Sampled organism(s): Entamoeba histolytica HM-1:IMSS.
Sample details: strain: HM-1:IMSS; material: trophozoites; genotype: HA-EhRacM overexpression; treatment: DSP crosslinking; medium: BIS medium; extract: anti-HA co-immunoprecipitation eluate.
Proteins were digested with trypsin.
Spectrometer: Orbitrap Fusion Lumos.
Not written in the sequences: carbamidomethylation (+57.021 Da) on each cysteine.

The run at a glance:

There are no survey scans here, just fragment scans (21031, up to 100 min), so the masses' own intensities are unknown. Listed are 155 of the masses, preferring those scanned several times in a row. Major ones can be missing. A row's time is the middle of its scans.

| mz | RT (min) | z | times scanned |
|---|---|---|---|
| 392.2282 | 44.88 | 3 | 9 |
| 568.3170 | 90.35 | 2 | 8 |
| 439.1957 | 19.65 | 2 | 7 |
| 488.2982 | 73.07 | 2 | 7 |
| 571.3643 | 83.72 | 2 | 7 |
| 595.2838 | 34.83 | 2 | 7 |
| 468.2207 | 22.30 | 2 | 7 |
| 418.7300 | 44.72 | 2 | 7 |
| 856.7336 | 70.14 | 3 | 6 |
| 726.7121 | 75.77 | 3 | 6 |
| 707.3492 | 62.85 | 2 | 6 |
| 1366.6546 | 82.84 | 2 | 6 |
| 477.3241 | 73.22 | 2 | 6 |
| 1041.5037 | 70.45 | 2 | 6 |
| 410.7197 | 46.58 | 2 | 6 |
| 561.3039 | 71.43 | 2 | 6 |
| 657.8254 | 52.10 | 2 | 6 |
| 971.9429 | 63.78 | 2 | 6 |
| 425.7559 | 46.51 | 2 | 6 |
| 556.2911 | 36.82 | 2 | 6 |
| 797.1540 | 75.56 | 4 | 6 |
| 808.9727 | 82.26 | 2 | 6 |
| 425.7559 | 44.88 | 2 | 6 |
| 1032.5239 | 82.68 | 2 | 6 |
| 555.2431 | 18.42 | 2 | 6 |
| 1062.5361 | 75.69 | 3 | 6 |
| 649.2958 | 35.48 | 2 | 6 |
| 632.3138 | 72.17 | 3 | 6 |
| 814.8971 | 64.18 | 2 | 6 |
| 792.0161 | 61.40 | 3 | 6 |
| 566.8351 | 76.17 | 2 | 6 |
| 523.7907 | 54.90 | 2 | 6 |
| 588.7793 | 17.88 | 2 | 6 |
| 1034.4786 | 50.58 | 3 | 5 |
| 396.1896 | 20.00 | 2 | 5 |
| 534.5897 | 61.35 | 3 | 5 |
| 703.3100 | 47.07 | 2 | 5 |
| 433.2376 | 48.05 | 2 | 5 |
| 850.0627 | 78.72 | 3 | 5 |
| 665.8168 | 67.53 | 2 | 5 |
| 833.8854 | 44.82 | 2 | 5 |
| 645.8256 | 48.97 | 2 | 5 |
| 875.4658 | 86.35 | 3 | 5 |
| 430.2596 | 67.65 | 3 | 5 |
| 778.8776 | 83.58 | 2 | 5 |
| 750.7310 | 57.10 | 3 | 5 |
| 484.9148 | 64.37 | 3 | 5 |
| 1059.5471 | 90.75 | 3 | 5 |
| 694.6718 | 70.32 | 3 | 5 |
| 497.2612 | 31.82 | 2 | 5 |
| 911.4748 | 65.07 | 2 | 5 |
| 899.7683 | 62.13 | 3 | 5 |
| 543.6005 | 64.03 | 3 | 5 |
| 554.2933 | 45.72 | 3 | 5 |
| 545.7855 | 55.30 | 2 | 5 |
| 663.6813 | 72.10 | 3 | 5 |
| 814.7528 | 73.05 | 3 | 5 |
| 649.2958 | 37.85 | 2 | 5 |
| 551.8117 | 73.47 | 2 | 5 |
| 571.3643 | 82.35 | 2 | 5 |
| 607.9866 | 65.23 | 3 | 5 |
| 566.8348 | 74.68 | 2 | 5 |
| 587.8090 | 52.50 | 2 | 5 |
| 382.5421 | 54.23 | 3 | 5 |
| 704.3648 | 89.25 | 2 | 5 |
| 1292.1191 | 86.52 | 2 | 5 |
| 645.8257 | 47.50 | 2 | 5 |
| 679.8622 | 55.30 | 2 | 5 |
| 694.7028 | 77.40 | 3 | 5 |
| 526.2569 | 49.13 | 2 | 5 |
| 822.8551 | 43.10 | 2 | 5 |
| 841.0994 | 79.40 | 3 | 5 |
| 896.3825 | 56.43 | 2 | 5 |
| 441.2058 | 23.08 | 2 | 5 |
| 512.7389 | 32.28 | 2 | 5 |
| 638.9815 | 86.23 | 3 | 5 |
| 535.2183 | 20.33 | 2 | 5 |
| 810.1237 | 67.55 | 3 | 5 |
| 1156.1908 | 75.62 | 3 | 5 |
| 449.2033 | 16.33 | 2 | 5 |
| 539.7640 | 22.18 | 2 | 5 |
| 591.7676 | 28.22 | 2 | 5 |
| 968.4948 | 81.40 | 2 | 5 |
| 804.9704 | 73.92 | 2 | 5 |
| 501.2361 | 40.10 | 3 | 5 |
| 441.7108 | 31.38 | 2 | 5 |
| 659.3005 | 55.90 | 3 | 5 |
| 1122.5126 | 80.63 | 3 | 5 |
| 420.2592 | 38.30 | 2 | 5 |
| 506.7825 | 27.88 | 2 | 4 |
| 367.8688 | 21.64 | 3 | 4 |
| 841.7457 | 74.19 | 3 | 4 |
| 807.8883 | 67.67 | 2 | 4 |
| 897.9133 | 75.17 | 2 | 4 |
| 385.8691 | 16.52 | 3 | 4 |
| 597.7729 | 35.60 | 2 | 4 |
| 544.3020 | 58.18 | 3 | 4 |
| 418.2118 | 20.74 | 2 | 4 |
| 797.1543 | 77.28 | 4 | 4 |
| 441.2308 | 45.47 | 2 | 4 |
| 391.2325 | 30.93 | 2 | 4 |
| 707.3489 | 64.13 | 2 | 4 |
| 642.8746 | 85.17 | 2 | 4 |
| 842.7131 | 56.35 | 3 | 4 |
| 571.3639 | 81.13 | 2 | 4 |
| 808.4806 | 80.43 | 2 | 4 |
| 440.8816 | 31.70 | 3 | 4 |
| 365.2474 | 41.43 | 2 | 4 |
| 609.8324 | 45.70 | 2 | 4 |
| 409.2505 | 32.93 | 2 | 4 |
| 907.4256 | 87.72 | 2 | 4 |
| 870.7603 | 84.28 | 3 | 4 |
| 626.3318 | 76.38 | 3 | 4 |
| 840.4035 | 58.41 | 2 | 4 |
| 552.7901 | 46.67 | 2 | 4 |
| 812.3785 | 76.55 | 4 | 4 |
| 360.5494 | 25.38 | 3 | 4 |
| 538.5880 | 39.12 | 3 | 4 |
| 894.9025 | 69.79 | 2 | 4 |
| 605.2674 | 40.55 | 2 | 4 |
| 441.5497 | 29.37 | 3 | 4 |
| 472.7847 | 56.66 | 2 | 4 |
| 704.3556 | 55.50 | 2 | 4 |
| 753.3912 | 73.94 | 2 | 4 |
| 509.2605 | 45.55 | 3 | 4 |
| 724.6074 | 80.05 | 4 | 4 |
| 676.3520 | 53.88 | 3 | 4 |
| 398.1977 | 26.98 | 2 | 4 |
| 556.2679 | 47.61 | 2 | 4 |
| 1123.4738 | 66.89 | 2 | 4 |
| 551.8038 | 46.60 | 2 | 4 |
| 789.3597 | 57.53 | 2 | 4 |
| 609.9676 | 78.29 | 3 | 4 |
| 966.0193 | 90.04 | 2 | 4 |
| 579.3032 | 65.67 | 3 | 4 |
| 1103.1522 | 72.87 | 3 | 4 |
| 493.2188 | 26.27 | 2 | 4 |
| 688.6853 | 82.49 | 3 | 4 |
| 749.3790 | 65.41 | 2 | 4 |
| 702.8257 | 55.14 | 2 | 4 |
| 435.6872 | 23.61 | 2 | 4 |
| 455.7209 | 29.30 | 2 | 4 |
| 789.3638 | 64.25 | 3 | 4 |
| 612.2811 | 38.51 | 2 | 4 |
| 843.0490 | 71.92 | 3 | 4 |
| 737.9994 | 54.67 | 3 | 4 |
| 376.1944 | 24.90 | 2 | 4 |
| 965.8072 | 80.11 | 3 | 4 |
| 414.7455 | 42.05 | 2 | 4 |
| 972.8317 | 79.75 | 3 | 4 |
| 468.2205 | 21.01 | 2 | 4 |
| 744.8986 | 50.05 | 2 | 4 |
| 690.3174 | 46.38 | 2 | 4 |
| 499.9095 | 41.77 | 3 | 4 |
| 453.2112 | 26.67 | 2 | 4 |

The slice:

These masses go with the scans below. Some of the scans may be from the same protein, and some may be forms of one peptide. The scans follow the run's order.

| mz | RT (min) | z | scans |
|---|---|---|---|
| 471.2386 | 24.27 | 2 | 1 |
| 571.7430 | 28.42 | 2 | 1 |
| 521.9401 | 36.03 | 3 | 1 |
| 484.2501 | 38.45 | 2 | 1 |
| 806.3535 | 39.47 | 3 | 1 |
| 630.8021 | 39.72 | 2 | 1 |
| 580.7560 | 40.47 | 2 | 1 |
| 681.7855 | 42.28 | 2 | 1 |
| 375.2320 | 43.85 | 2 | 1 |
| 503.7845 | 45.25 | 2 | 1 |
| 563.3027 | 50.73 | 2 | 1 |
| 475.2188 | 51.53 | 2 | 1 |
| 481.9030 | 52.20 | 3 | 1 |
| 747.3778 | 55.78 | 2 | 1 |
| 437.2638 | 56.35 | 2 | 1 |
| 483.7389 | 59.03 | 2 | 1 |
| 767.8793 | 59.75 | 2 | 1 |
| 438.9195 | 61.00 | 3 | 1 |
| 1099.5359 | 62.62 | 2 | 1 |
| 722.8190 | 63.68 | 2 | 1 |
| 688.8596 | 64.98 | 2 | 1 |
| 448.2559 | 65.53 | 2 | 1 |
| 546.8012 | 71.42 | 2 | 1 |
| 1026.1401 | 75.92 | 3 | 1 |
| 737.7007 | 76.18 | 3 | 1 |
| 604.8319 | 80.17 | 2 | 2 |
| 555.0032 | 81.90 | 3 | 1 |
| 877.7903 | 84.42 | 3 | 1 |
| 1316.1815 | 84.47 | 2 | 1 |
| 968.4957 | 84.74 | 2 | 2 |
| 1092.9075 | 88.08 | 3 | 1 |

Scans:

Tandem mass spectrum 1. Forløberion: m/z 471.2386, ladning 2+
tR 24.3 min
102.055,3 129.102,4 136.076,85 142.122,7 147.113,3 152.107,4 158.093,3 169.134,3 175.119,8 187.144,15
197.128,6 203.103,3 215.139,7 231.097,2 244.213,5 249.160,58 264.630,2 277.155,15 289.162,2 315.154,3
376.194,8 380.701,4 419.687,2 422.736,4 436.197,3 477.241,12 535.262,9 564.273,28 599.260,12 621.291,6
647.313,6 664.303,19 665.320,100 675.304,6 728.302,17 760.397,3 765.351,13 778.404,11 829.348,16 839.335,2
Candidates:
* YLTSTGSGR	99%
Source protein: Uncharacterized protein (EHI_141330, C4LW18)
Fragment ions: 665.320 -> y7 | 136.076 -> Imm-Y | 249.160 -> a2 | 564.273 -> y6 | 277.155 -> b2 | 477.241 -> y5 | 778.404 -> y8 | 376.194 -> y4 | 175.119 -> y1 | 647.313 -> y7-18 | 380.701 -> y8-18(2+) | 158.093 -> y1-17 | 760.397 -> y8-18
Probable second peptide in the scan: LTEYM[Oxidation]NR, charge 2, m/z 471.72; its peaks: 215.139 -> b2 | 289.162 -> y2 | 436.197 -> y3 | 599.260 -> y4 | 728.302 -> y5 | 829.348 -> y6

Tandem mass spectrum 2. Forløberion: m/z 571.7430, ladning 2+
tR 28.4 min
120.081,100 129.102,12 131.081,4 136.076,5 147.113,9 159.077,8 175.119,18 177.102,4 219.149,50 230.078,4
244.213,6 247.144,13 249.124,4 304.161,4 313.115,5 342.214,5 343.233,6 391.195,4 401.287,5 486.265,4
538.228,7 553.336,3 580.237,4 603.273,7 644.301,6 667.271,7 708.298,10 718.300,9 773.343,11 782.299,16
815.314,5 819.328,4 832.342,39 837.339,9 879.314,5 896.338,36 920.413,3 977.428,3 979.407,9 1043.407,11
Candidates:
* TGFEQM[Oxidation]EER	95%
Source protein: Leucine-rich repeat containing protein (EHI_029600, C4M7W1)
Fragment ions: 120.081 -> Imm-F | 175.119 -> y1 | 773.343 -> y6-64 | 708.298 -> y5 | 837.339 -> y6 | 159.077 -> b2 | 644.301 -> y5-64 | 304.161 -> y2 | 131.081 -> a2 | 580.237 -> y4 | 819.328 -> y6-18 | 977.428 -> y8-64 | 920.413 -> y7-64
Probable second peptide in the scan: VFNDEM[Oxidation]TDR, charge 2, m/z 571.74; its peaks: 247.144 -> b2 | 391.195 -> y3 | 538.228 -> y4 | 667.271 -> y5 | 782.299 -> y6 | 896.338 -> y7 | 1043.407 -> y8

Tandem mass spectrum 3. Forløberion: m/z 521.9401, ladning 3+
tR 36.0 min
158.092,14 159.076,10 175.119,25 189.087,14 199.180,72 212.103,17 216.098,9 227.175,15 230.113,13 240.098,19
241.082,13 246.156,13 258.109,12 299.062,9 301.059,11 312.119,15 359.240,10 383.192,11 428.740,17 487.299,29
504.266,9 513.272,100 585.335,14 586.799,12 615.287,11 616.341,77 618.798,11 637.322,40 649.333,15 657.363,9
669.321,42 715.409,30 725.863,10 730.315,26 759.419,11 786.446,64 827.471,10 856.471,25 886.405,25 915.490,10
Candidates:
* IITSEENKDIVM[Oxidation]R	90%
Source protein: DSBA-like thioredoxin domain-containing protein (EHI_002140, C4M817)
Fragment ions: 199.180 -> a2 | 669.321 -> y11(2+) | 637.322 -> y11-64(2+) | 175.119 -> y1 | 649.333 -> y5 | 227.175 -> b2 | 158.092 -> y1-17 | 585.335 -> y5-64 | 586.799 -> y10-64(2+) | 618.798 -> y10(2+) | 759.419 -> y6-18 | 827.471 -> y7-64 | 725.863 -> y12(2+)

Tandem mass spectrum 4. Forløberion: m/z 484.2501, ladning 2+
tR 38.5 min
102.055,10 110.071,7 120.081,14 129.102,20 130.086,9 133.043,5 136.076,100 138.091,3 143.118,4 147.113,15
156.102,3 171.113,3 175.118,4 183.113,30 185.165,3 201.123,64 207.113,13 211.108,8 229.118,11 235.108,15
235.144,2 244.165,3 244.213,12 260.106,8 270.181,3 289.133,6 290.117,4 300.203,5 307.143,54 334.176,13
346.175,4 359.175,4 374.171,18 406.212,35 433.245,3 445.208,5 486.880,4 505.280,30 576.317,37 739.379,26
Candidates:
* EVYAVVCK	99%
Source protein: Uncharacterized protein (EHI_141330, C4LW18)
Fragment ions: 136.076 -> Imm-Y | 201.123 -> a2 | 307.143 -> y2 | 576.317 -> y5 | 406.212 -> y3 | 505.280 -> y4 | 739.379 -> y6 | 129.102 -> y1-18 | 374.171 -> b3-18 | 235.108 -> YA internal | 147.113 -> y1 | 207.113 -> YA-28 internal | 334.176 -> VYA internal | 229.118 -> b2 | 102.055 -> a1 | 130.086 -> y1-17 | 211.108 -> b2-18 | 260.106 -> VC internal | 289.133 -> y2-18 | 445.208 -> b4-18 | 133.043 -> Imm-C(cam) | 143.118 -> AV-28 internal | 290.117 -> y2-17 | 359.175 -> VVC internal | 171.113 -> AV internal | 270.181 -> AVV internal | 433.245 -> VYAV internal

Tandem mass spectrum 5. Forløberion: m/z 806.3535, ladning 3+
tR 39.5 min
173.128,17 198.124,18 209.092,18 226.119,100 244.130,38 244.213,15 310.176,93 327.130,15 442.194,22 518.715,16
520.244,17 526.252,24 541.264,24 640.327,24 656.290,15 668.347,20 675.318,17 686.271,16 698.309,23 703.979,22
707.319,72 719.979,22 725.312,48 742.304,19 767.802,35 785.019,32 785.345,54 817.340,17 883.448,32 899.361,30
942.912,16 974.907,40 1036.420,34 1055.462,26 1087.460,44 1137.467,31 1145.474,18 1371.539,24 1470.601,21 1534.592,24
Candidates:
* KDPQSEVVYSM[Oxidation]THDEESEYK	99%
Source protein: Uncharacterized protein (EHI_141330, C4LW18)
Fragment ions: 226.119 -> b2-18 | 310.176 -> y2 | 725.312 -> y18(3+) | 1087.460 -> y18(2+) | 974.907 -> y16(2+) | 244.130 -> b2 | 767.802 -> y12(2+) | 1036.420 -> y8 | 785.019 -> precursor-64(3+) | 883.448 -> b8 | 1137.467 -> y9 | 899.361 -> y7 | 1055.462 -> y18-64(2+) | 1534.592 -> y12 | 640.327 -> PQSEVV internal | 541.264 -> PQSEV internal | 526.252 -> y4 | 1371.539 -> y11 | 442.194 -> PQSE internal | 1470.601 -> y12-64 | 817.340 -> y13(2+) | 518.715 -> y8(2+) | 686.271 -> y11(2+) | 942.912 -> y16-64(2+)

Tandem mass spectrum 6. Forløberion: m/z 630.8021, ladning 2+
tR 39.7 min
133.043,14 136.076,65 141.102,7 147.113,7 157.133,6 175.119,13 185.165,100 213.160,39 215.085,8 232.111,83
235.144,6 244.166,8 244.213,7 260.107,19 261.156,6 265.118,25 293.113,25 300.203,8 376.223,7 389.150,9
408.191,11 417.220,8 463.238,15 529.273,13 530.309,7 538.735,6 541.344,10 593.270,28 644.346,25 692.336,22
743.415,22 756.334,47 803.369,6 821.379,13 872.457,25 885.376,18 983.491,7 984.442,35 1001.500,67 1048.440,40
Candidates:
* CVEEVNLNQR	99%
Source protein: Uncharacterized protein (EHI_070680, C4M5S0)
Fragment ions: 232.111 -> a2 | 1001.500 -> y8 | 644.346 -> y5 | 872.457 -> y7 | 743.415 -> y6 | 260.107 -> b2 | 133.043 -> a1 | 175.119 -> y1 | 389.150 -> b3 | 417.220 -> y3 | 983.491 -> y8-18 | 530.309 -> y4

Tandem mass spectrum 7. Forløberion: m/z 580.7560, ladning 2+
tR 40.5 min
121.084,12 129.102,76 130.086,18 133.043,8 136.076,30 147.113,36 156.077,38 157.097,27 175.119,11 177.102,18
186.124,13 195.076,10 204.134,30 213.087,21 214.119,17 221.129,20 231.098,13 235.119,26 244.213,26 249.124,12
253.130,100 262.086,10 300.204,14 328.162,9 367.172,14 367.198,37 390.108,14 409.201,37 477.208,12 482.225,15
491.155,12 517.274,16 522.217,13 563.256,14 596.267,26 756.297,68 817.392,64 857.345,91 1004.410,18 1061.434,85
Candidates:
* VGFTCNDYGK	99%
Source protein: Uncharacterized protein (EHI_070680, C4M5S0)
Fragment ions: 857.345 -> y7 | 1061.434 -> y9 | 129.102 -> a2 | 756.297 -> y6 | 367.198 -> y3 | 147.113 -> y1 | 204.134 -> y2 | 136.076 -> Imm-Y | 157.097 -> b2 | 596.267 -> y5 | 221.129 -> FT-28 internal | 130.086 -> y1-17 | 1004.410 -> y8 | 482.225 -> y4 | 390.108 -> CND internal | 186.124 -> y2-18 | 522.217 -> y9-18(2+) | 249.124 -> FT internal | 491.155 -> TCND internal | 262.086 -> TC internal | 133.043 -> Imm-C(cam)

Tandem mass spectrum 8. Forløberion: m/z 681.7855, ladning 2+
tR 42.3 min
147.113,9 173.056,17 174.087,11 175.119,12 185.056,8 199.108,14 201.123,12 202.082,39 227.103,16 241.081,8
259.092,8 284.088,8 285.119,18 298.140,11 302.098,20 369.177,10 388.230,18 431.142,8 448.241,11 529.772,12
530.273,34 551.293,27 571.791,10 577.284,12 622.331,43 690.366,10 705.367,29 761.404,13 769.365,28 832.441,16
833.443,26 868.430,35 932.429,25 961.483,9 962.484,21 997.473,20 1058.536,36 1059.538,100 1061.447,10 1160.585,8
Candidates:
* DGEEYM[Oxidation]AYNVR	99%
Source protein: DSBA-like thioredoxin domain-containing protein (EHI_002140, C4M817)
Fragment ions: 622.331 -> y5 | 868.430 -> y7-64 | 705.367 -> y6-64 | 769.365 -> y6 | 551.293 -> y4 | 932.429 -> y7 | 302.098 -> b3 | 997.473 -> y8-64 | 388.230 -> y3 | 173.056 -> b2 | 175.119 -> y1 | 284.088 -> b3-18 | 431.142 -> b4
Probable second peptide in the scan: NSTPEAAIEATEK, charge 2, m/z 680.83; its peaks: 147.113 -> y1 | 202.082 -> b2 | 448.241 -> y4 | 577.284 -> y5 | 690.366 -> y6 | 761.404 -> y7 | 832.441 -> y8 | 961.483 -> y9 | 1058.536 -> y10

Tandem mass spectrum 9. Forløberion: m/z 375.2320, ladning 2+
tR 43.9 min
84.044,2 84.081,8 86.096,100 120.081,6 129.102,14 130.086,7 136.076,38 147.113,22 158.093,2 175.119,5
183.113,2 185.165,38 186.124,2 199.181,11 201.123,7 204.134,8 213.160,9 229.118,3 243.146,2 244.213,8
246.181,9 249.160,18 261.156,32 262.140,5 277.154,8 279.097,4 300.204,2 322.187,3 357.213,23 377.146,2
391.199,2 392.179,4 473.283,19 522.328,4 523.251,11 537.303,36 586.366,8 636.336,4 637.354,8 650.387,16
Candidates:
* VLYLGGK	95%
Source protein: Uncharacterized protein (EHI_141330, C4LW18)
Fragment ions: 86.096 -> Imm-L/I | 185.165 -> a2 | 136.076 -> Imm-Y | 537.303 -> y5 | 261.156 -> y3 | 357.213 -> y4-17 | 147.113 -> y1 | 249.160 -> LY-28 internal | 650.387 -> y6 | 129.102 -> y1-18 | 213.160 -> b2 | 277.154 -> LY internal | 84.081 -> Imm-K-17 | 204.134 -> y2 | 130.086 -> y1-17 | 186.124 -> y2-18 | 243.146 -> y3-18 | 391.199 -> YLGG internal

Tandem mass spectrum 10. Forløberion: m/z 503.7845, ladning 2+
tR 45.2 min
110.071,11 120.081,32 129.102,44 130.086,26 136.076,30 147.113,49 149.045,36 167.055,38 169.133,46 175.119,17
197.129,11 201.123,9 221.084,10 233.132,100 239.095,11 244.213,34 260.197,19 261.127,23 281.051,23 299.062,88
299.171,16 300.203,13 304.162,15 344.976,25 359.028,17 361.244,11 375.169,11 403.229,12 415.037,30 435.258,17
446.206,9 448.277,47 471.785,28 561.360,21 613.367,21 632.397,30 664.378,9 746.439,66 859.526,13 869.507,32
Candidates:
* M[Oxidation]LNAISTIK	99%
Source protein: DSBA-like thioredoxin domain-containing protein (EHI_002140, C4M817)
Fragment ions: 233.132 -> a2 | 746.439 -> y7 | 147.113 -> y1 | 448.277 -> y4 | 129.102 -> y1-18 | 632.397 -> y6 | 471.785 -> precursor-64(2+) | 130.086 -> y1-17 | 261.127 -> b2 | 561.360 -> y5 | 260.197 -> y2 | 299.171 -> LNA internal | 859.526 -> y8 | 361.244 -> y3 | 197.129 -> b2-64 | 375.169 -> b3 | 446.206 -> b4

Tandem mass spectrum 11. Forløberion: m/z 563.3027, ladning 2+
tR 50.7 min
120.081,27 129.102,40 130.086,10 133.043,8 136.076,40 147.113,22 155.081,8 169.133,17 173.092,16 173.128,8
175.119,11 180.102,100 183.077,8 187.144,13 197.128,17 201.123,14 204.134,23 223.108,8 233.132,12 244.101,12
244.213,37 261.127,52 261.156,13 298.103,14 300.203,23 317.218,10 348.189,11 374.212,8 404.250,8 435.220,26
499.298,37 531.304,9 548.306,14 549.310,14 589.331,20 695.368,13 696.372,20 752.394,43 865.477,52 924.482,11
Candidates:
* LM[Oxidation]IYANSIGK	99%
Source protein: DSBA-like thioredoxin domain-containing protein (EHI_002140, C4M817)
Fragment ions: 261.127 -> b2 | 865.477 -> y8 | 752.394 -> y7 | 136.076 -> Imm-Y | 129.102 -> y1-18 | 204.134 -> y2 | 147.113 -> y1 | 589.331 -> y6 | 197.128 -> b2-64 | 233.132 -> a2 | 130.086 -> y1-17 | 317.218 -> y3 | 531.304 -> precursor-64(2+) | 374.212 -> b3 | 404.250 -> y4
Probable second peptide in the scan: EADLFISSNK, charge 2, m/z 562.29; its peaks: 261.156 -> y2 | 348.189 -> y3 | 435.220 -> y4 | 548.306 -> y5 | 695.368 -> y6

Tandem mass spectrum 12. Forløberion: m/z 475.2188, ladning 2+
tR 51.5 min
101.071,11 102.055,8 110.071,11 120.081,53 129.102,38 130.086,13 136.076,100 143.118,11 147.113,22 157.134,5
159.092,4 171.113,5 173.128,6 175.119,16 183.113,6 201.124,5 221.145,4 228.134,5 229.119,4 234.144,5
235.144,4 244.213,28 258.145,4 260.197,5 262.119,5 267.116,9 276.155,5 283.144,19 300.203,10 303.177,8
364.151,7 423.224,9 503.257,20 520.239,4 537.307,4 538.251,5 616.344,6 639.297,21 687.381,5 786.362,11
Candidates:
* YFTDFEK	99%
Source protein: Leucine-rich repeat containing protein (EHI_029600, C4M7W1)
Fragment ions: 136.076 -> Imm-Y | 120.081 -> Imm-F | 129.102 -> y1-18 | 147.113 -> y1 | 639.297 -> y5 | 283.144 -> a2 | 130.086 -> y1-17 | 786.362 -> y6 | 423.224 -> y3 | 102.055 -> Imm-E | 364.151 -> FTD internal | 276.155 -> y2 | 538.251 -> y4 | 258.145 -> y2-18 | 520.239 -> y4-18

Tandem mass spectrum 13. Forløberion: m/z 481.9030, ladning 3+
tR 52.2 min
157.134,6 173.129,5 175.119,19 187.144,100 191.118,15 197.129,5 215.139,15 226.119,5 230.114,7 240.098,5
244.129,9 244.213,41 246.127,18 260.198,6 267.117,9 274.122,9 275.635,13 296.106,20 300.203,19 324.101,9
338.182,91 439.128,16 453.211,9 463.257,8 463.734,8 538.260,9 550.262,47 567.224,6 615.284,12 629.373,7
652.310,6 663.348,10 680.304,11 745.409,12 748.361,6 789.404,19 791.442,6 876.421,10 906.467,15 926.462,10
Candidates:
* TLCYDKIPDYR	99%
Source protein: Uncharacterized protein (EHI_070680, C4M5S0)
Fragment ions: 187.144 -> a2 | 338.182 -> y2 | 550.262 -> y4 | 296.106 -> CY-28 internal | 175.119 -> y1 | 246.127 -> LC-28 internal | 439.128 -> CYD internal | 215.139 -> b2 | 906.467 -> y7 | 275.635 -> y4(2+) | 615.284 -> y9(2+) | 876.421 -> b7-18 | 663.348 -> y5 | 324.101 -> CY internal | 274.122 -> LC internal | 453.211 -> y3 | 244.129 -> DK internal | 567.224 -> CYDK internal | 791.442 -> y6 | 197.129 -> b2-18

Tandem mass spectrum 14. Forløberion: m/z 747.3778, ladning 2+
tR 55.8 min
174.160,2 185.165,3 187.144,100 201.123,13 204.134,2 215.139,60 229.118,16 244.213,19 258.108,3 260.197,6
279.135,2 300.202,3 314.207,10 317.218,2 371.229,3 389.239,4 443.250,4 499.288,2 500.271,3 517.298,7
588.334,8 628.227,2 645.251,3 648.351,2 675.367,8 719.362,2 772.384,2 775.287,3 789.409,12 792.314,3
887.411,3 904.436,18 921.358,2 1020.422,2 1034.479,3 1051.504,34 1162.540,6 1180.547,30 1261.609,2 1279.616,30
Candidates:
* TIVEFDNSAQEIK	99%
Source protein: Uncharacterized protein (EHI_070680, C4M5S0)
Fragment ions: 187.144 -> a2 | 215.139 -> b2 | 1051.504 -> y9 | 1180.547 -> y10 | 1279.616 -> y11 | 904.436 -> y8 | 229.118 -> VE internal | 201.123 -> VE-28 internal | 789.409 -> y7 | 314.207 -> b3 | 675.367 -> y6 | 588.334 -> y5 | 517.298 -> y4 | 260.197 -> y2 | 1162.540 -> y10-18 | 443.250 -> b4 | 389.239 -> y3 | 500.271 -> y4-17 | 1034.479 -> y9-17 | 887.411 -> y8-17 | 258.108 -> QE internal | 371.229 -> y3-18 | 499.288 -> y4-18 | 772.384 -> y7-17 | 1261.609 -> y11-18

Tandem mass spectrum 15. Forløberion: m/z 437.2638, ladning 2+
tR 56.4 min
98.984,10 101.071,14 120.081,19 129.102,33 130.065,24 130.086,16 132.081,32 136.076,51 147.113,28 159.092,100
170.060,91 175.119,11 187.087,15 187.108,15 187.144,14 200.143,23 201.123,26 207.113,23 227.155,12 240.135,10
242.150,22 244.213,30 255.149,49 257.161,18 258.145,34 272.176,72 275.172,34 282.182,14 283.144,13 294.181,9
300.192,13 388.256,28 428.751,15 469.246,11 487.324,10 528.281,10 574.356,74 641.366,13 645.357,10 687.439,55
Candidates:
* WLSVIQK	99%
Source protein: DSBA-like thioredoxin domain-containing protein (EHI_002140, C4M817)
Fragment ions: 159.092 -> Imm-W | 574.356 -> y5 | 272.176 -> a2 | 687.439 -> y6 | 258.145 -> y2-17 | 275.172 -> y2 | 129.102 -> y1-18 | 147.113 -> y1 | 388.256 -> y3 | 201.123 -> LS internal | 242.150 -> IQ internal | 257.161 -> y2-18 | 130.086 -> y1-17 | 428.751 -> precursor-17(2+) | 187.108 -> SV internal | 101.071 -> Imm-Q | 282.182 -> LSV-18 internal | 300.192 -> LSV internal | 487.324 -> y4

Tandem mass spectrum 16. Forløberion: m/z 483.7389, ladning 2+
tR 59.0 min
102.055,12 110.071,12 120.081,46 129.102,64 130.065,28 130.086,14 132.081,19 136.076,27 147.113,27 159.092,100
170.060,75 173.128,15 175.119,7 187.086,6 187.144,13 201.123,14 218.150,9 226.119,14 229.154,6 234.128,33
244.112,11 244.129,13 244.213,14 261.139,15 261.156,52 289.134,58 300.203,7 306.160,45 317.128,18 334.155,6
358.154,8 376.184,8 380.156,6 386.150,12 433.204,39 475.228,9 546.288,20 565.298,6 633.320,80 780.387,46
Candidates:
* WFSIGDNK	99%
Source protein: Uncharacterized protein (EHI_141330, C4LW18)
Fragment ions: 159.092 -> Imm-W | 633.320 -> y6 | 129.102 -> y1-18 | 261.156 -> y2 | 120.081 -> Imm-F | 780.387 -> y7 | 306.160 -> a2 | 433.204 -> y4 | 147.113 -> y1 | 546.288 -> y5 | 173.128 -> SI-28 internal | 130.086 -> y1-17 | 201.123 -> SI internal | 244.129 -> y2-17 | 475.228 -> precursor-17(2+) | 376.184 -> y3 | 334.155 -> b2

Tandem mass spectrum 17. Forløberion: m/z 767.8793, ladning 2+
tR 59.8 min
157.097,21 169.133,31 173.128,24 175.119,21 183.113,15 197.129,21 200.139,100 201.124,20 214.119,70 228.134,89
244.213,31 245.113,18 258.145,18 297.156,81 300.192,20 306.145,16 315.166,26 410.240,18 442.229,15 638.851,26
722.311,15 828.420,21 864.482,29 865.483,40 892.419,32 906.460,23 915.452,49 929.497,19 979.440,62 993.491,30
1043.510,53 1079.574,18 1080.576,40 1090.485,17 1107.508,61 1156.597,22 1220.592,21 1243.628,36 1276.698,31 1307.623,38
Candidates:
* NLSIQSGLM[Oxidation]EAAER	99%
Source protein: DSBA-like thioredoxin domain-containing protein (EHI_002140, C4M817)
Fragment ions: 200.139 -> a2 | 228.134 -> b2 | 297.156 -> b3-18 | 979.440 -> y9 | 1107.508 -> y10 | 1043.510 -> y10-64 | 915.452 -> y9-64 | 1307.623 -> y12 | 1243.628 -> y12-64 | 892.419 -> y8 | 315.166 -> b3 | 173.128 -> LS-28 internal | 1156.597 -> y11-64 | 175.119 -> y1 | 1220.592 -> y11 | 828.420 -> y8-64 | 201.124 -> LS internal | 258.145 -> SGL internal | 410.240 -> b4-18 | 1090.485 -> y10-17 | 183.113 -> LS-18 internal | 722.311 -> y6

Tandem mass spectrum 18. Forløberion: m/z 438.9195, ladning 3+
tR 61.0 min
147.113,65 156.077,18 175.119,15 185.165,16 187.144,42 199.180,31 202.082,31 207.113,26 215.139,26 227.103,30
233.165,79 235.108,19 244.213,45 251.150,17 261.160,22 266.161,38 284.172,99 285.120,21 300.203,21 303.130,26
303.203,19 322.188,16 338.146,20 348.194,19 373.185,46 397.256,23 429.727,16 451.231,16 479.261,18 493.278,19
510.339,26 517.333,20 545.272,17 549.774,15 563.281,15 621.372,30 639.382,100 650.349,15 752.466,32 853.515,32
Candidates:
* LFSNTIELIHK	99%
Source protein: Uncharacterized protein (EHI_070680, C4M5S0)
Fragment ions: 639.382 -> y5 | 284.172 -> y2 | 233.165 -> a2 | 147.113 -> y1 | 187.144 -> TI-28 internal | 266.161 -> y2-18 | 752.466 -> y6 | 853.515 -> y7 | 202.082 -> SN internal | 621.372 -> y5-18 | 207.113 -> FS-28 internal | 510.339 -> y4 | 303.130 -> SNT internal | 215.139 -> TI internal | 397.256 -> y3 | 261.160 -> b2 | 285.120 -> SNT-18 internal | 348.194 -> b3 | 235.108 -> FS internal | 493.278 -> ELIH internal | 251.150 -> IH internal | 545.272 -> b5-18 | 563.281 -> b5

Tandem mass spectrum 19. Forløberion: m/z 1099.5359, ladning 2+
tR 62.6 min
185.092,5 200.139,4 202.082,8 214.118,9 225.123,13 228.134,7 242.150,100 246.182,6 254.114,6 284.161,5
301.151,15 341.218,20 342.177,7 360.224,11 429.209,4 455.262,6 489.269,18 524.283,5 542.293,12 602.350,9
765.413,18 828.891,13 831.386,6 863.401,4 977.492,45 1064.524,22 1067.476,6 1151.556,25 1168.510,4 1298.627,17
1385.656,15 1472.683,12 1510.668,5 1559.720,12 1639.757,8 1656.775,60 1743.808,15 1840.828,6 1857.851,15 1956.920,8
Candidates:
* IQVNSPSSSFSSPDYIENVK	99%
Source protein: Uncharacterized protein (EHI_141330, C4LW18)
Fragment ions: 242.150 -> b2 | 1656.775 -> y15 | 977.492 -> y8 | 1151.556 -> y10 | 1064.524 -> y9 | 341.218 -> b3 | 489.269 -> y4 | 765.413 -> y6 | 1298.627 -> y11 | 301.151 -> VNS internal | 1743.808 -> y16 | 1385.656 -> y12 | 1857.851 -> y17 | 225.123 -> b2-17 | 828.891 -> y15(2+) | 1472.683 -> y13 | 542.293 -> b5 | 1559.720 -> y14 | 360.224 -> y3 | 602.350 -> y5 | 214.118 -> VN internal | 202.082 -> NS internal | 1639.757 -> y15-17 | 1956.920 -> y18 | 342.177 -> QVN internal | 228.134 -> QV internal | 1840.828 -> y17-17 | 246.182 -> y2 | 455.262 -> b4 | 524.283 -> b5-18 | 185.092 -> SP internal | 200.139 -> QV-28 internal | 429.209 -> QVNS internal

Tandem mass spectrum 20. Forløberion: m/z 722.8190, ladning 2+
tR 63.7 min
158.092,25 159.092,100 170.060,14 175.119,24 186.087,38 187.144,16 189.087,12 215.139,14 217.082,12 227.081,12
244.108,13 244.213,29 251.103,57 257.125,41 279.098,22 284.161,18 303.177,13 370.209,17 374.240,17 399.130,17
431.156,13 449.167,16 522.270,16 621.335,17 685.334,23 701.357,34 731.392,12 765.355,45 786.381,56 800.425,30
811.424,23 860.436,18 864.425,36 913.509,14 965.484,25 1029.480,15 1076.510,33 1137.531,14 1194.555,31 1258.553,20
Candidates:
* WGGDGWTYSM[Oxidation]IR	99%
Source protein: DSBA-like thioredoxin domain-containing protein (EHI_002140, C4M817)
Fragment ions: 159.092 -> Imm-W | 786.381 -> y6 | 1194.555 -> y11-64 | 158.092 -> y1-17 | 965.484 -> y8-64 | 175.119 -> y1 | 685.334 -> y5 | 1258.553 -> y11 | 621.335 -> y5-64 | 522.270 -> y4 | 1029.480 -> y8 | 1137.531 -> y10-64 | 244.108 -> b2
Probable second peptide in the scan: NAAIVSM[Oxidation]GSEISEEDLENIK, charge 3, m/z 722.35; its peaks: 186.087 -> b2 | 257.125 -> b3 | 370.209 -> b4 | 374.240 -> y3 | 731.392 -> y6 | 860.436 -> y7 | 1076.510 -> y9

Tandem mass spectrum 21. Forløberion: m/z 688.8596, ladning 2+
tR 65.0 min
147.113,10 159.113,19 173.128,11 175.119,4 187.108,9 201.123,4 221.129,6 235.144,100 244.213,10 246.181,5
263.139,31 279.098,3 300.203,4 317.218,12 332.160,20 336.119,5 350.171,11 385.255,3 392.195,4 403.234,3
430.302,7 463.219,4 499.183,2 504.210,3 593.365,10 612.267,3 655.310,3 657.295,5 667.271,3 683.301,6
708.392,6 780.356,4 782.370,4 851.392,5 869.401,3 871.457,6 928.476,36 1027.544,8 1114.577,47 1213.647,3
Candidates:
* YVSVGYDYLAVK	99%
Source protein: Uncharacterized protein (EHI_141330, C4LW18)
Fragment ions: 235.144 -> a2 | 1114.577 -> y10 | 928.476 -> y8 | 263.139 -> b2 | 332.160 -> b3-18 | 159.113 -> VS-28 internal | 317.218 -> y3 | 350.171 -> b3 | 147.113 -> y1 | 593.365 -> y5 | 187.108 -> VS internal | 1027.544 -> y9 | 430.302 -> y4 | 871.457 -> y7 | 708.392 -> y6 | 336.119 -> GYD internal | 246.181 -> y2 | 463.219 -> DYLA internal | 1213.647 -> y11 | 279.098 -> YD internal | 499.183 -> GYDY internal

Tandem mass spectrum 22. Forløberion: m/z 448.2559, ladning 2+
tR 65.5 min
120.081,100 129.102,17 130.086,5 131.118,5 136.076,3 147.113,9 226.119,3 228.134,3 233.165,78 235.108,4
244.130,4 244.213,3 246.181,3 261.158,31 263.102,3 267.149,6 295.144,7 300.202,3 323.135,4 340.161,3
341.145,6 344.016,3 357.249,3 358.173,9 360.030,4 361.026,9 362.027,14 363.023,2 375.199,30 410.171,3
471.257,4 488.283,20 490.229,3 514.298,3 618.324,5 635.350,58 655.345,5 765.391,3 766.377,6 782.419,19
Candidates:
* LFFLNNK	95%
Source protein: Uncharacterized protein (EHI_141330, C4LW18)
Fragment ions: 120.081 -> Imm-F | 233.165 -> a2 | 635.350 -> b5 | 261.158 -> b2 | 375.199 -> y3 | 488.283 -> y4 | 782.419 -> y6 | 129.102 -> y1-18 | 358.173 -> y3-17 | 147.113 -> y1 | 295.144 -> FF internal | 267.149 -> FF-28 internal | 618.324 -> b5-17 | 130.086 -> y1-17 | 244.130 -> y2-17 | 471.257 -> y4-17 | 228.134 -> LN internal | 765.391 -> y6-17

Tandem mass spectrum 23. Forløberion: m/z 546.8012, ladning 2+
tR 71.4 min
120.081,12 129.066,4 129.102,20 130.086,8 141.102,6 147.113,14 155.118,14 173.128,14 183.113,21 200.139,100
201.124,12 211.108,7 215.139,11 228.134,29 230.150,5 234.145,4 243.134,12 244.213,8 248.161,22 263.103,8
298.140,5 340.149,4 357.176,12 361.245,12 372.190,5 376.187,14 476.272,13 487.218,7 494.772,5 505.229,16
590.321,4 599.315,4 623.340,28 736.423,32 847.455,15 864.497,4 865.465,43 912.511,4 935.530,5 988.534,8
Candidates:
* NLEIFDITK	99%
Source protein: Uncharacterized protein (EHI_141330, C4LW18)
Fragment ions: 200.139 -> a2 | 865.465 -> y7 | 736.423 -> y6 | 228.134 -> b2 | 623.340 -> y5 | 248.161 -> y2 | 129.102 -> y1-18 | 505.229 -> EIFD internal | 847.455 -> y7-18 | 147.113 -> y1 | 376.187 -> IFD internal | 476.272 -> y4 | 120.081 -> Imm-F | 361.245 -> y3 | 243.134 -> LE internal | 357.176 -> b3 | 215.139 -> IT internal | 130.086 -> y1-17 | 263.103 -> FD internal | 211.108 -> b2-17 | 230.150 -> y2-18 | 599.315 -> b5-18 | 340.149 -> b3-17

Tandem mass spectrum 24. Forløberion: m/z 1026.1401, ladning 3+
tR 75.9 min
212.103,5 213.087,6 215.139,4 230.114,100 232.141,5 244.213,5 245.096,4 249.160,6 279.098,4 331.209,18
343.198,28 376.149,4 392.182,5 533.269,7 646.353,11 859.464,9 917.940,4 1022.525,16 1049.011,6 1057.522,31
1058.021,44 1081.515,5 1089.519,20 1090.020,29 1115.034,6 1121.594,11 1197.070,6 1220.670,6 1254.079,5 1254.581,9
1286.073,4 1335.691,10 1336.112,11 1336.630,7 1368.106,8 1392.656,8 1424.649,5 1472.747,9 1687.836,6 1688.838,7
Candidates:
* TQLYDYDPM[Oxidation]VM[Oxidation]SQHDVVYNVLSDVGR	99%
Source protein: Uncharacterized protein (EHI_141330, C4LW18)
Fragment ions: 230.114 -> b2 | 1058.021 -> y19-64(2+) iso1 | 1057.522 -> y19-64(2+) | 1090.020 -> y19(2+) iso1 | 343.198 -> b3 | 1089.519 -> y19(2+) | 331.209 -> y3 | 1022.525 -> y9 | 646.353 -> y6 | 1121.594 -> y10 | 1335.691 -> y12 | 1254.581 -> y22-64(2+) iso1 | 1472.747 -> y13 | 859.464 -> y8 | 533.269 -> y5 | 1688.838 -> y15 iso1 | 1687.836 -> y15 | 1220.670 -> y11 | 213.087 -> b2-17 | 392.182 -> LYD internal | 212.103 -> b2-18 | 232.141 -> y2 | 1254.079 -> y22-64(2+) | 245.096 -> PM[Oxidation] internal | 917.940 -> y16(2+) | 376.149 -> YDP internal | 279.098 -> YD internal | 1286.073 -> y22(2+)

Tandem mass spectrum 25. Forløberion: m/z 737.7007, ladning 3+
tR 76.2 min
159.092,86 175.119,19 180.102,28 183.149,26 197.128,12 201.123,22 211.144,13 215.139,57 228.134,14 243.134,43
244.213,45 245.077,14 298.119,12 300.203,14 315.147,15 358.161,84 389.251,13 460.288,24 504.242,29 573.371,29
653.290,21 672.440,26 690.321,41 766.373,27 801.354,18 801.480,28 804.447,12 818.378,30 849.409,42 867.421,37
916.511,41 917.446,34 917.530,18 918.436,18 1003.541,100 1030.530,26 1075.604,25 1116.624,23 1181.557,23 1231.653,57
Candidates:
* EDHGTLLTWQIVQWNQDK	99%
Source protein: Uncharacterized protein (EHI_070680, C4M5S0)
Fragment ions: 159.092 -> Imm-W | 849.409 -> b8-18 | 690.321 -> y5 | 867.421 -> b8 | 917.446 -> y7 | 818.378 -> y6 | 504.242 -> y4 | 766.373 -> b7 | 1030.530 -> y8 | 1181.557 -> b10 | 653.290 -> b6 | 801.354 -> y6-17 | 245.077 -> b2
Probable second peptide in the scan: LEDLSDEVIATLR, charge 2, m/z 737.39; its peaks: 175.119 -> y1 | 243.134 -> b2 | 358.161 -> b3 | 389.251 -> y3 | 460.288 -> y4 | 573.371 -> y5 | 672.440 -> y6 | 801.480 -> y7 | 916.511 -> y8 | 1003.541 -> y9 | 1116.624 -> y10 | 1231.653 -> y11

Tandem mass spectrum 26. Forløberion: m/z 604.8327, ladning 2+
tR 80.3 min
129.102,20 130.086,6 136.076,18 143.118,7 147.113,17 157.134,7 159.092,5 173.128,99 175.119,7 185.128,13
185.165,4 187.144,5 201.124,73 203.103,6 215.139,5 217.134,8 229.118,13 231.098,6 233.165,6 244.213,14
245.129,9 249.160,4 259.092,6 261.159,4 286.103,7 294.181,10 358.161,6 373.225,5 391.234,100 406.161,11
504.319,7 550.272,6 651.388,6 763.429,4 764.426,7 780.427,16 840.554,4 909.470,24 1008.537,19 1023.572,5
Candidates:
* SLVEEFIPFK	99%
Source protein: DH domain-containing protein (EHI_053620, C4M8P8)
Fragment ions: 391.234 -> y3 | 173.128 -> a2 | 201.124 -> b2 | 909.470 -> y7 | 129.102 -> y1-18 | 1008.537 -> y8 | 147.113 -> y1 | 780.427 -> y6 | 229.118 -> VE internal | 406.161 -> EEF internal | 294.181 -> y2 | 245.129 -> PF internal | 217.134 -> PF-28 internal | 504.319 -> y4 | 233.165 -> FI-28 internal | 358.161 -> VEE internal | 231.098 -> EE-28 internal | 651.388 -> y5 | 259.092 -> EE internal | 130.086 -> y1-17 | 373.225 -> y3-18 | 261.159 -> FI internal

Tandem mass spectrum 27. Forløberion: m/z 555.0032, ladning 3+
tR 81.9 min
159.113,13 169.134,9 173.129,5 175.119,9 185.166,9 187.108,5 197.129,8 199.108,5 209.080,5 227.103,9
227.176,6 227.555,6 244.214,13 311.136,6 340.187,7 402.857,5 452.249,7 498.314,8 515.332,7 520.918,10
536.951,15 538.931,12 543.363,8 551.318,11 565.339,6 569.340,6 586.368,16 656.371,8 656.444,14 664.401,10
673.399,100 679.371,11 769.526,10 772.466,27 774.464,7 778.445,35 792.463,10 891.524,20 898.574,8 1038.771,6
Candidates:
* VPPGTVLNLVSAQLVR	99%
Source protein: Uncharacterized protein (EHI_070680, C4M5S0)
Fragment ions: 673.399 -> y6 | 778.445 -> b8 | 772.466 -> y7 | 891.524 -> b9 | 586.368 -> y5 | 159.113 -> VS-28 internal | 551.318 -> b6 | 664.401 -> b7 | 175.119 -> y1 | 169.134 -> a2 | 656.371 -> y6-17 | 197.129 -> b2 | 452.249 -> b5 | 515.332 -> y4 | 569.340 -> y5-17 | 187.108 -> VS internal

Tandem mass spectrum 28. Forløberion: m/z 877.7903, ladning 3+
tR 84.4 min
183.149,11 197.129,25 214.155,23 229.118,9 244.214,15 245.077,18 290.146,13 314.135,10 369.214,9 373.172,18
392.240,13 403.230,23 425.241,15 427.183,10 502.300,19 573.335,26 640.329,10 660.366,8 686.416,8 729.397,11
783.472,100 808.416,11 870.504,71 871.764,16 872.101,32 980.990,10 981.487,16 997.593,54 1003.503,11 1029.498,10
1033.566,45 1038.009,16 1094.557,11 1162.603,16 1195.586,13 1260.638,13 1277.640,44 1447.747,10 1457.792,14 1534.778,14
Candidates:
* ATPVLDNTVSVSGIDEYSPLAVIDR	99%
Source protein: Uncharacterized protein (EHI_141330, C4LW18)
Fragment ions: 783.472 -> y7 | 870.504 -> y8 | 1033.566 -> y9 | 1277.640 -> y11 | 573.335 -> y5 | 197.129 -> PV internal | 403.230 -> y3 | 502.300 -> y4 | 245.077 -> DE internal | 373.172 -> SGID internal | 1162.603 -> y10 | 981.487 -> b10-17 | 425.241 -> PVLD internal | 1534.778 -> y14 | 290.146 -> y2 | 392.240 -> y7(2+) | 808.416 -> y15-18(2+) | 640.329 -> PVLDNT internal | 1447.747 -> y13 | 369.214 -> b4 | 229.118 -> LD internal | 686.416 -> y6

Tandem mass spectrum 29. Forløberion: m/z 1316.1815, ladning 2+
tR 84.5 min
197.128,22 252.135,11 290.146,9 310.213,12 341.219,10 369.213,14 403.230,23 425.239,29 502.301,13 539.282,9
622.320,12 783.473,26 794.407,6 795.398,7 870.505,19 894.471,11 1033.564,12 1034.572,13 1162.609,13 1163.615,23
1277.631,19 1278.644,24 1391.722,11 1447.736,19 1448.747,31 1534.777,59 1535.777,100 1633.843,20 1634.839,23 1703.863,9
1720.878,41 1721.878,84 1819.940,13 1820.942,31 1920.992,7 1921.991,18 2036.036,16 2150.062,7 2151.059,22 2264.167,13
The same neutral mass as scan 28, at another charge and at about the same time. The peaks in common include scan 28's y4, y7, y8, y9, y10, y11, y13 and y14.
Candidates:
* ATPVLDNTVSVSGIDEYSPLAVIDR	99%
Source protein: Uncharacterized protein (EHI_141330, C4LW18)
Fragment ions: 1535.777 -> y14 iso1 | 1721.878 -> y16 iso1 | 1534.777 -> y14 | 1720.878 -> y16 | 1448.747 -> y13 iso1 | 425.239 -> PVLD internal | 783.473 -> y7 | 1278.644 -> y11 iso1 | 403.230 -> y3 | 1634.839 -> y15 iso1 | 197.128 -> PV internal | 1633.843 -> y15 | 1277.631 -> y11 | 870.505 -> y8 | 1447.736 -> y13 | 369.213 -> b4 | 502.301 -> y4 | 1819.940 -> y17 | 1034.572 -> y9 iso1 | 1162.609 -> y10 | 310.213 -> PVL internal | 1033.564 -> y9 | 252.135 -> b3-18 | 341.219 -> a4 | 290.146 -> y2 | 1703.863 -> y16-17 | 539.282 -> PVLDN internal | 1920.992 -> y18 | 2150.062 -> y20 | 794.407 -> b8-18

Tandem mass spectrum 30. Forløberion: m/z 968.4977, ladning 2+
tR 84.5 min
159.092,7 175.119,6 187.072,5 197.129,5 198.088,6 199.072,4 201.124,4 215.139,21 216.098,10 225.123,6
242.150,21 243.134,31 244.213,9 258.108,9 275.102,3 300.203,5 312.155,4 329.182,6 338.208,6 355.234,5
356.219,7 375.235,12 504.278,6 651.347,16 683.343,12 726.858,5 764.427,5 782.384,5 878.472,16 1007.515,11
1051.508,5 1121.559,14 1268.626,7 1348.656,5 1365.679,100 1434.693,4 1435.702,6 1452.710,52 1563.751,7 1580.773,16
Candidates:
* ELLQSPFNENIFESIR	99%
Source protein: Putative nitroreductase TM1586 domain-containing protein (EHI_085370, C4MBF0)
Fragment ions: 1365.679 -> y11 | 1452.710 -> y12 | 243.134 -> b2 | 215.139 -> a2 | 242.150 -> LQ internal | 651.347 -> y5 | 878.472 -> y7 | 1580.773 -> y13 | 1121.559 -> y9 | 683.343 -> y11(2+) | 375.235 -> y3 | 1007.515 -> y8 | 216.098 -> QS internal | 356.219 -> b3 | 1268.626 -> y10 | 1563.751 -> y13-17 | 504.278 -> y4 | 329.182 -> LQS internal | 1435.702 -> y12-18 iso1 | 175.119 -> y1 | 338.208 -> b3-18 | 225.123 -> b2-18 | 198.088 -> QS-18 internal | 355.234 -> LLQ internal | 764.427 -> y6 | 726.858 -> y12(2+) | 1348.656 -> y11-17 | 1434.693 -> y12-18 | 201.124 -> SI internal

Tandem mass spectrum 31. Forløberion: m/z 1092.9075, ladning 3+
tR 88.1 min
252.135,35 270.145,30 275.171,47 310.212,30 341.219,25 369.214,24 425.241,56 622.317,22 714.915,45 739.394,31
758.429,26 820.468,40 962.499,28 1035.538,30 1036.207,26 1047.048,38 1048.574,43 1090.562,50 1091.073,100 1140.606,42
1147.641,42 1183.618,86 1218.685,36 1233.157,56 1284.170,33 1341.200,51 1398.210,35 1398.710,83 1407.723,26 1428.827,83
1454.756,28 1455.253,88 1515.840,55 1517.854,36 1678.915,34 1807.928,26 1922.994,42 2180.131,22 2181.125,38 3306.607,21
Against scan 28, this peptide measures about 645.35 Da heavier. Recurring here: scan 28's b4. Moved by the same mass, divided by the ion's charge: that scan's y3 to 1048.574 (y9 here), y4 to 1147.641 (y10 here), y5 to 1218.685 (y11 here), y7 to 1428.827 (y13 here), y7(2+) to 714.915 (y13(2+) here).
Candidates:
* ATPVLDNTVSVSGIDEYSPLAVIDREFIAGK	99%
Source protein: Uncharacterized protein (EHI_141330, C4LW18)
Fragment ions: 1091.073 -> y20(2+) iso1 | 1455.253 -> y27(2+) iso1 | 1183.618 -> y22(2+) | 1398.710 -> y26(2+) iso1 | 1428.827 -> y13 | 425.241 -> PVLD internal | 1233.157 -> y23(2+) | 1515.840 -> y14 | 1090.562 -> y20(2+) | 275.171 -> y3 | 714.915 -> y13(2+) | 1048.574 -> y9 | 1147.641 -> y10 | 1922.994 -> y17 | 820.468 -> y7 | 1047.048 -> y19(2+) | 2181.125 -> y20 iso1 | 1218.685 -> y11 | 252.135 -> b3-18 | 1398.210 -> y26(2+) | 1678.915 -> y15 | 270.145 -> b3 | 1035.538 -> y29(3+) | 310.212 -> PVL internal | 1454.756 -> y27(2+) | 758.429 -> y14(2+) | 341.219 -> a4 | 369.214 -> b4 | 2180.131 -> y20

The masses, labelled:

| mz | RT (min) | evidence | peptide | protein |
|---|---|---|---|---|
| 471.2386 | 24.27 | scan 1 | YLTSTGSGR | Uncharacterized protein (C4LW18) |
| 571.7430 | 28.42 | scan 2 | TGFEQM[Oxidation]EER | Leucine-rich repeat containing protein (C4M7W1) |
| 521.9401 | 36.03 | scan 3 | IITSEENKDIVM[Oxidation]R | DSBA-like thioredoxin domain-containing protein (C4M817) |
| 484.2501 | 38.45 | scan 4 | EVYAVVCK | Uncharacterized protein (C4LW18) |
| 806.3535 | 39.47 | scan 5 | KDPQSEVVYSM[Oxidation]THDEESEYK | Uncharacterized protein (C4LW18) |
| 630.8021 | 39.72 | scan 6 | CVEEVNLNQR | Uncharacterized protein (C4M5S0) |
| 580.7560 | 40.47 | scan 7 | VGFTCNDYGK | Uncharacterized protein (C4M5S0) |
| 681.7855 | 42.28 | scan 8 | DGEEYM[Oxidation]AYNVR | DSBA-like thioredoxin domain-containing protein (C4M817) |
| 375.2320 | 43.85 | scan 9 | VLYLGGK | Uncharacterized protein (C4LW18) |
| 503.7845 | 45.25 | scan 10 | M[Oxidation]LNAISTIK | DSBA-like thioredoxin domain-containing protein (C4M817) |
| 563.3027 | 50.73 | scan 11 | LM[Oxidation]IYANSIGK | DSBA-like thioredoxin domain-containing protein (C4M817) |
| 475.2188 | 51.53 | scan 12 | YFTDFEK | Leucine-rich repeat containing protein (C4M7W1) |
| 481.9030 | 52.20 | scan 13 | TLCYDKIPDYR | Uncharacterized protein (C4M5S0) |
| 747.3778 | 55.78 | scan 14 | TIVEFDNSAQEIK | Uncharacterized protein (C4M5S0) |
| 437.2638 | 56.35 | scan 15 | WLSVIQK | DSBA-like thioredoxin domain-containing protein (C4M817) |
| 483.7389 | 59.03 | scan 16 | WFSIGDNK | Uncharacterized protein (C4LW18) |
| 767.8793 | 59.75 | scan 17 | NLSIQSGLM[Oxidation]EAAER | DSBA-like thioredoxin domain-containing protein (C4M817) |
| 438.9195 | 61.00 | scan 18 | LFSNTIELIHK | Uncharacterized protein (C4M5S0) |
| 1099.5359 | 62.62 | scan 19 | IQVNSPSSSFSSPDYIENVK | Uncharacterized protein (C4LW18) |
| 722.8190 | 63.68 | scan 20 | WGGDGWTYSM[Oxidation]IR | DSBA-like thioredoxin domain-containing protein (C4M817) |
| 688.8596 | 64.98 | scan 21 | YVSVGYDYLAVK | Uncharacterized protein (C4LW18) |
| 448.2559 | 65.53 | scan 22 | LFFLNNK | Uncharacterized protein (C4LW18) |
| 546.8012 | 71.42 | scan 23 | NLEIFDITK | Uncharacterized protein (C4LW18) |
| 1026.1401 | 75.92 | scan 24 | TQLYDYDPM[Oxidation]VM[Oxidation]SQHDVVYNVLSDVGR | Uncharacterized protein (C4LW18) |
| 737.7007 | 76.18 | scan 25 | EDHGTLLTWQIVQWNQDK | Uncharacterized protein (C4M5S0) |
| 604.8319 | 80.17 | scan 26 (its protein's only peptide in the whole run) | SLVEEFIPFK | DH domain-containing protein (C4M8P8) (rests on one peptide) |
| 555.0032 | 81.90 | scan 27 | VPPGTVLNLVSAQLVR | Uncharacterized protein (C4M5S0) |
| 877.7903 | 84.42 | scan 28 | ATPVLDNTVSVSGIDEYSPLAVIDR | Uncharacterized protein (C4LW18) |
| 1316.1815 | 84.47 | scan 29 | ATPVLDNTVSVSGIDEYSPLAVIDR | Uncharacterized protein (C4LW18) |
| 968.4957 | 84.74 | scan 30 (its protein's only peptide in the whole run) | ELLQSPFNENIFESIR | Putative nitroreductase TM1586 domain-containing protein (C4MBF0) (rests on one peptide) |
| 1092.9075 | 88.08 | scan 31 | ATPVLDNTVSVSGIDEYSPLAVIDREFIAGK | Uncharacterized protein (C4LW18) |

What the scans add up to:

- Scans 1, 4, 5, 9, 16, 19, 21, 22, 23, 24, 28, 29 and 31: 12 peptides of Uncharacterized protein (EHI_141330, C4LW18). These scans cover residues 24-43, 93-139, 141-148, 172-183, 204-257, 308-316 and 342-348 of its 463 residues.
- Scans 2 and 12: 2 peptides of Leucine-rich repeat containing protein (EHI_029600, C4M7W1). These scans cover residues 255-261 and 396-404 of its 1656 residues.
- Scans 3, 8, 10, 11, 15, 17 and 20: 7 peptides of DSBA-like thioredoxin domain-containing protein (EHI_002140, C4M817). These scans cover residues 24-32, 52-62, 64-75, 99-108, 126-139, 150-162 and 199-205 of its 209 residues.
- Scans 6, 7, 13, 14, 18, 25 and 27: 7 peptides of Uncharacterized protein (EHI_070680, C4M5S0). These scans cover residues 45-55, 265-295, 386-412 and 459-478 of its 497 residues.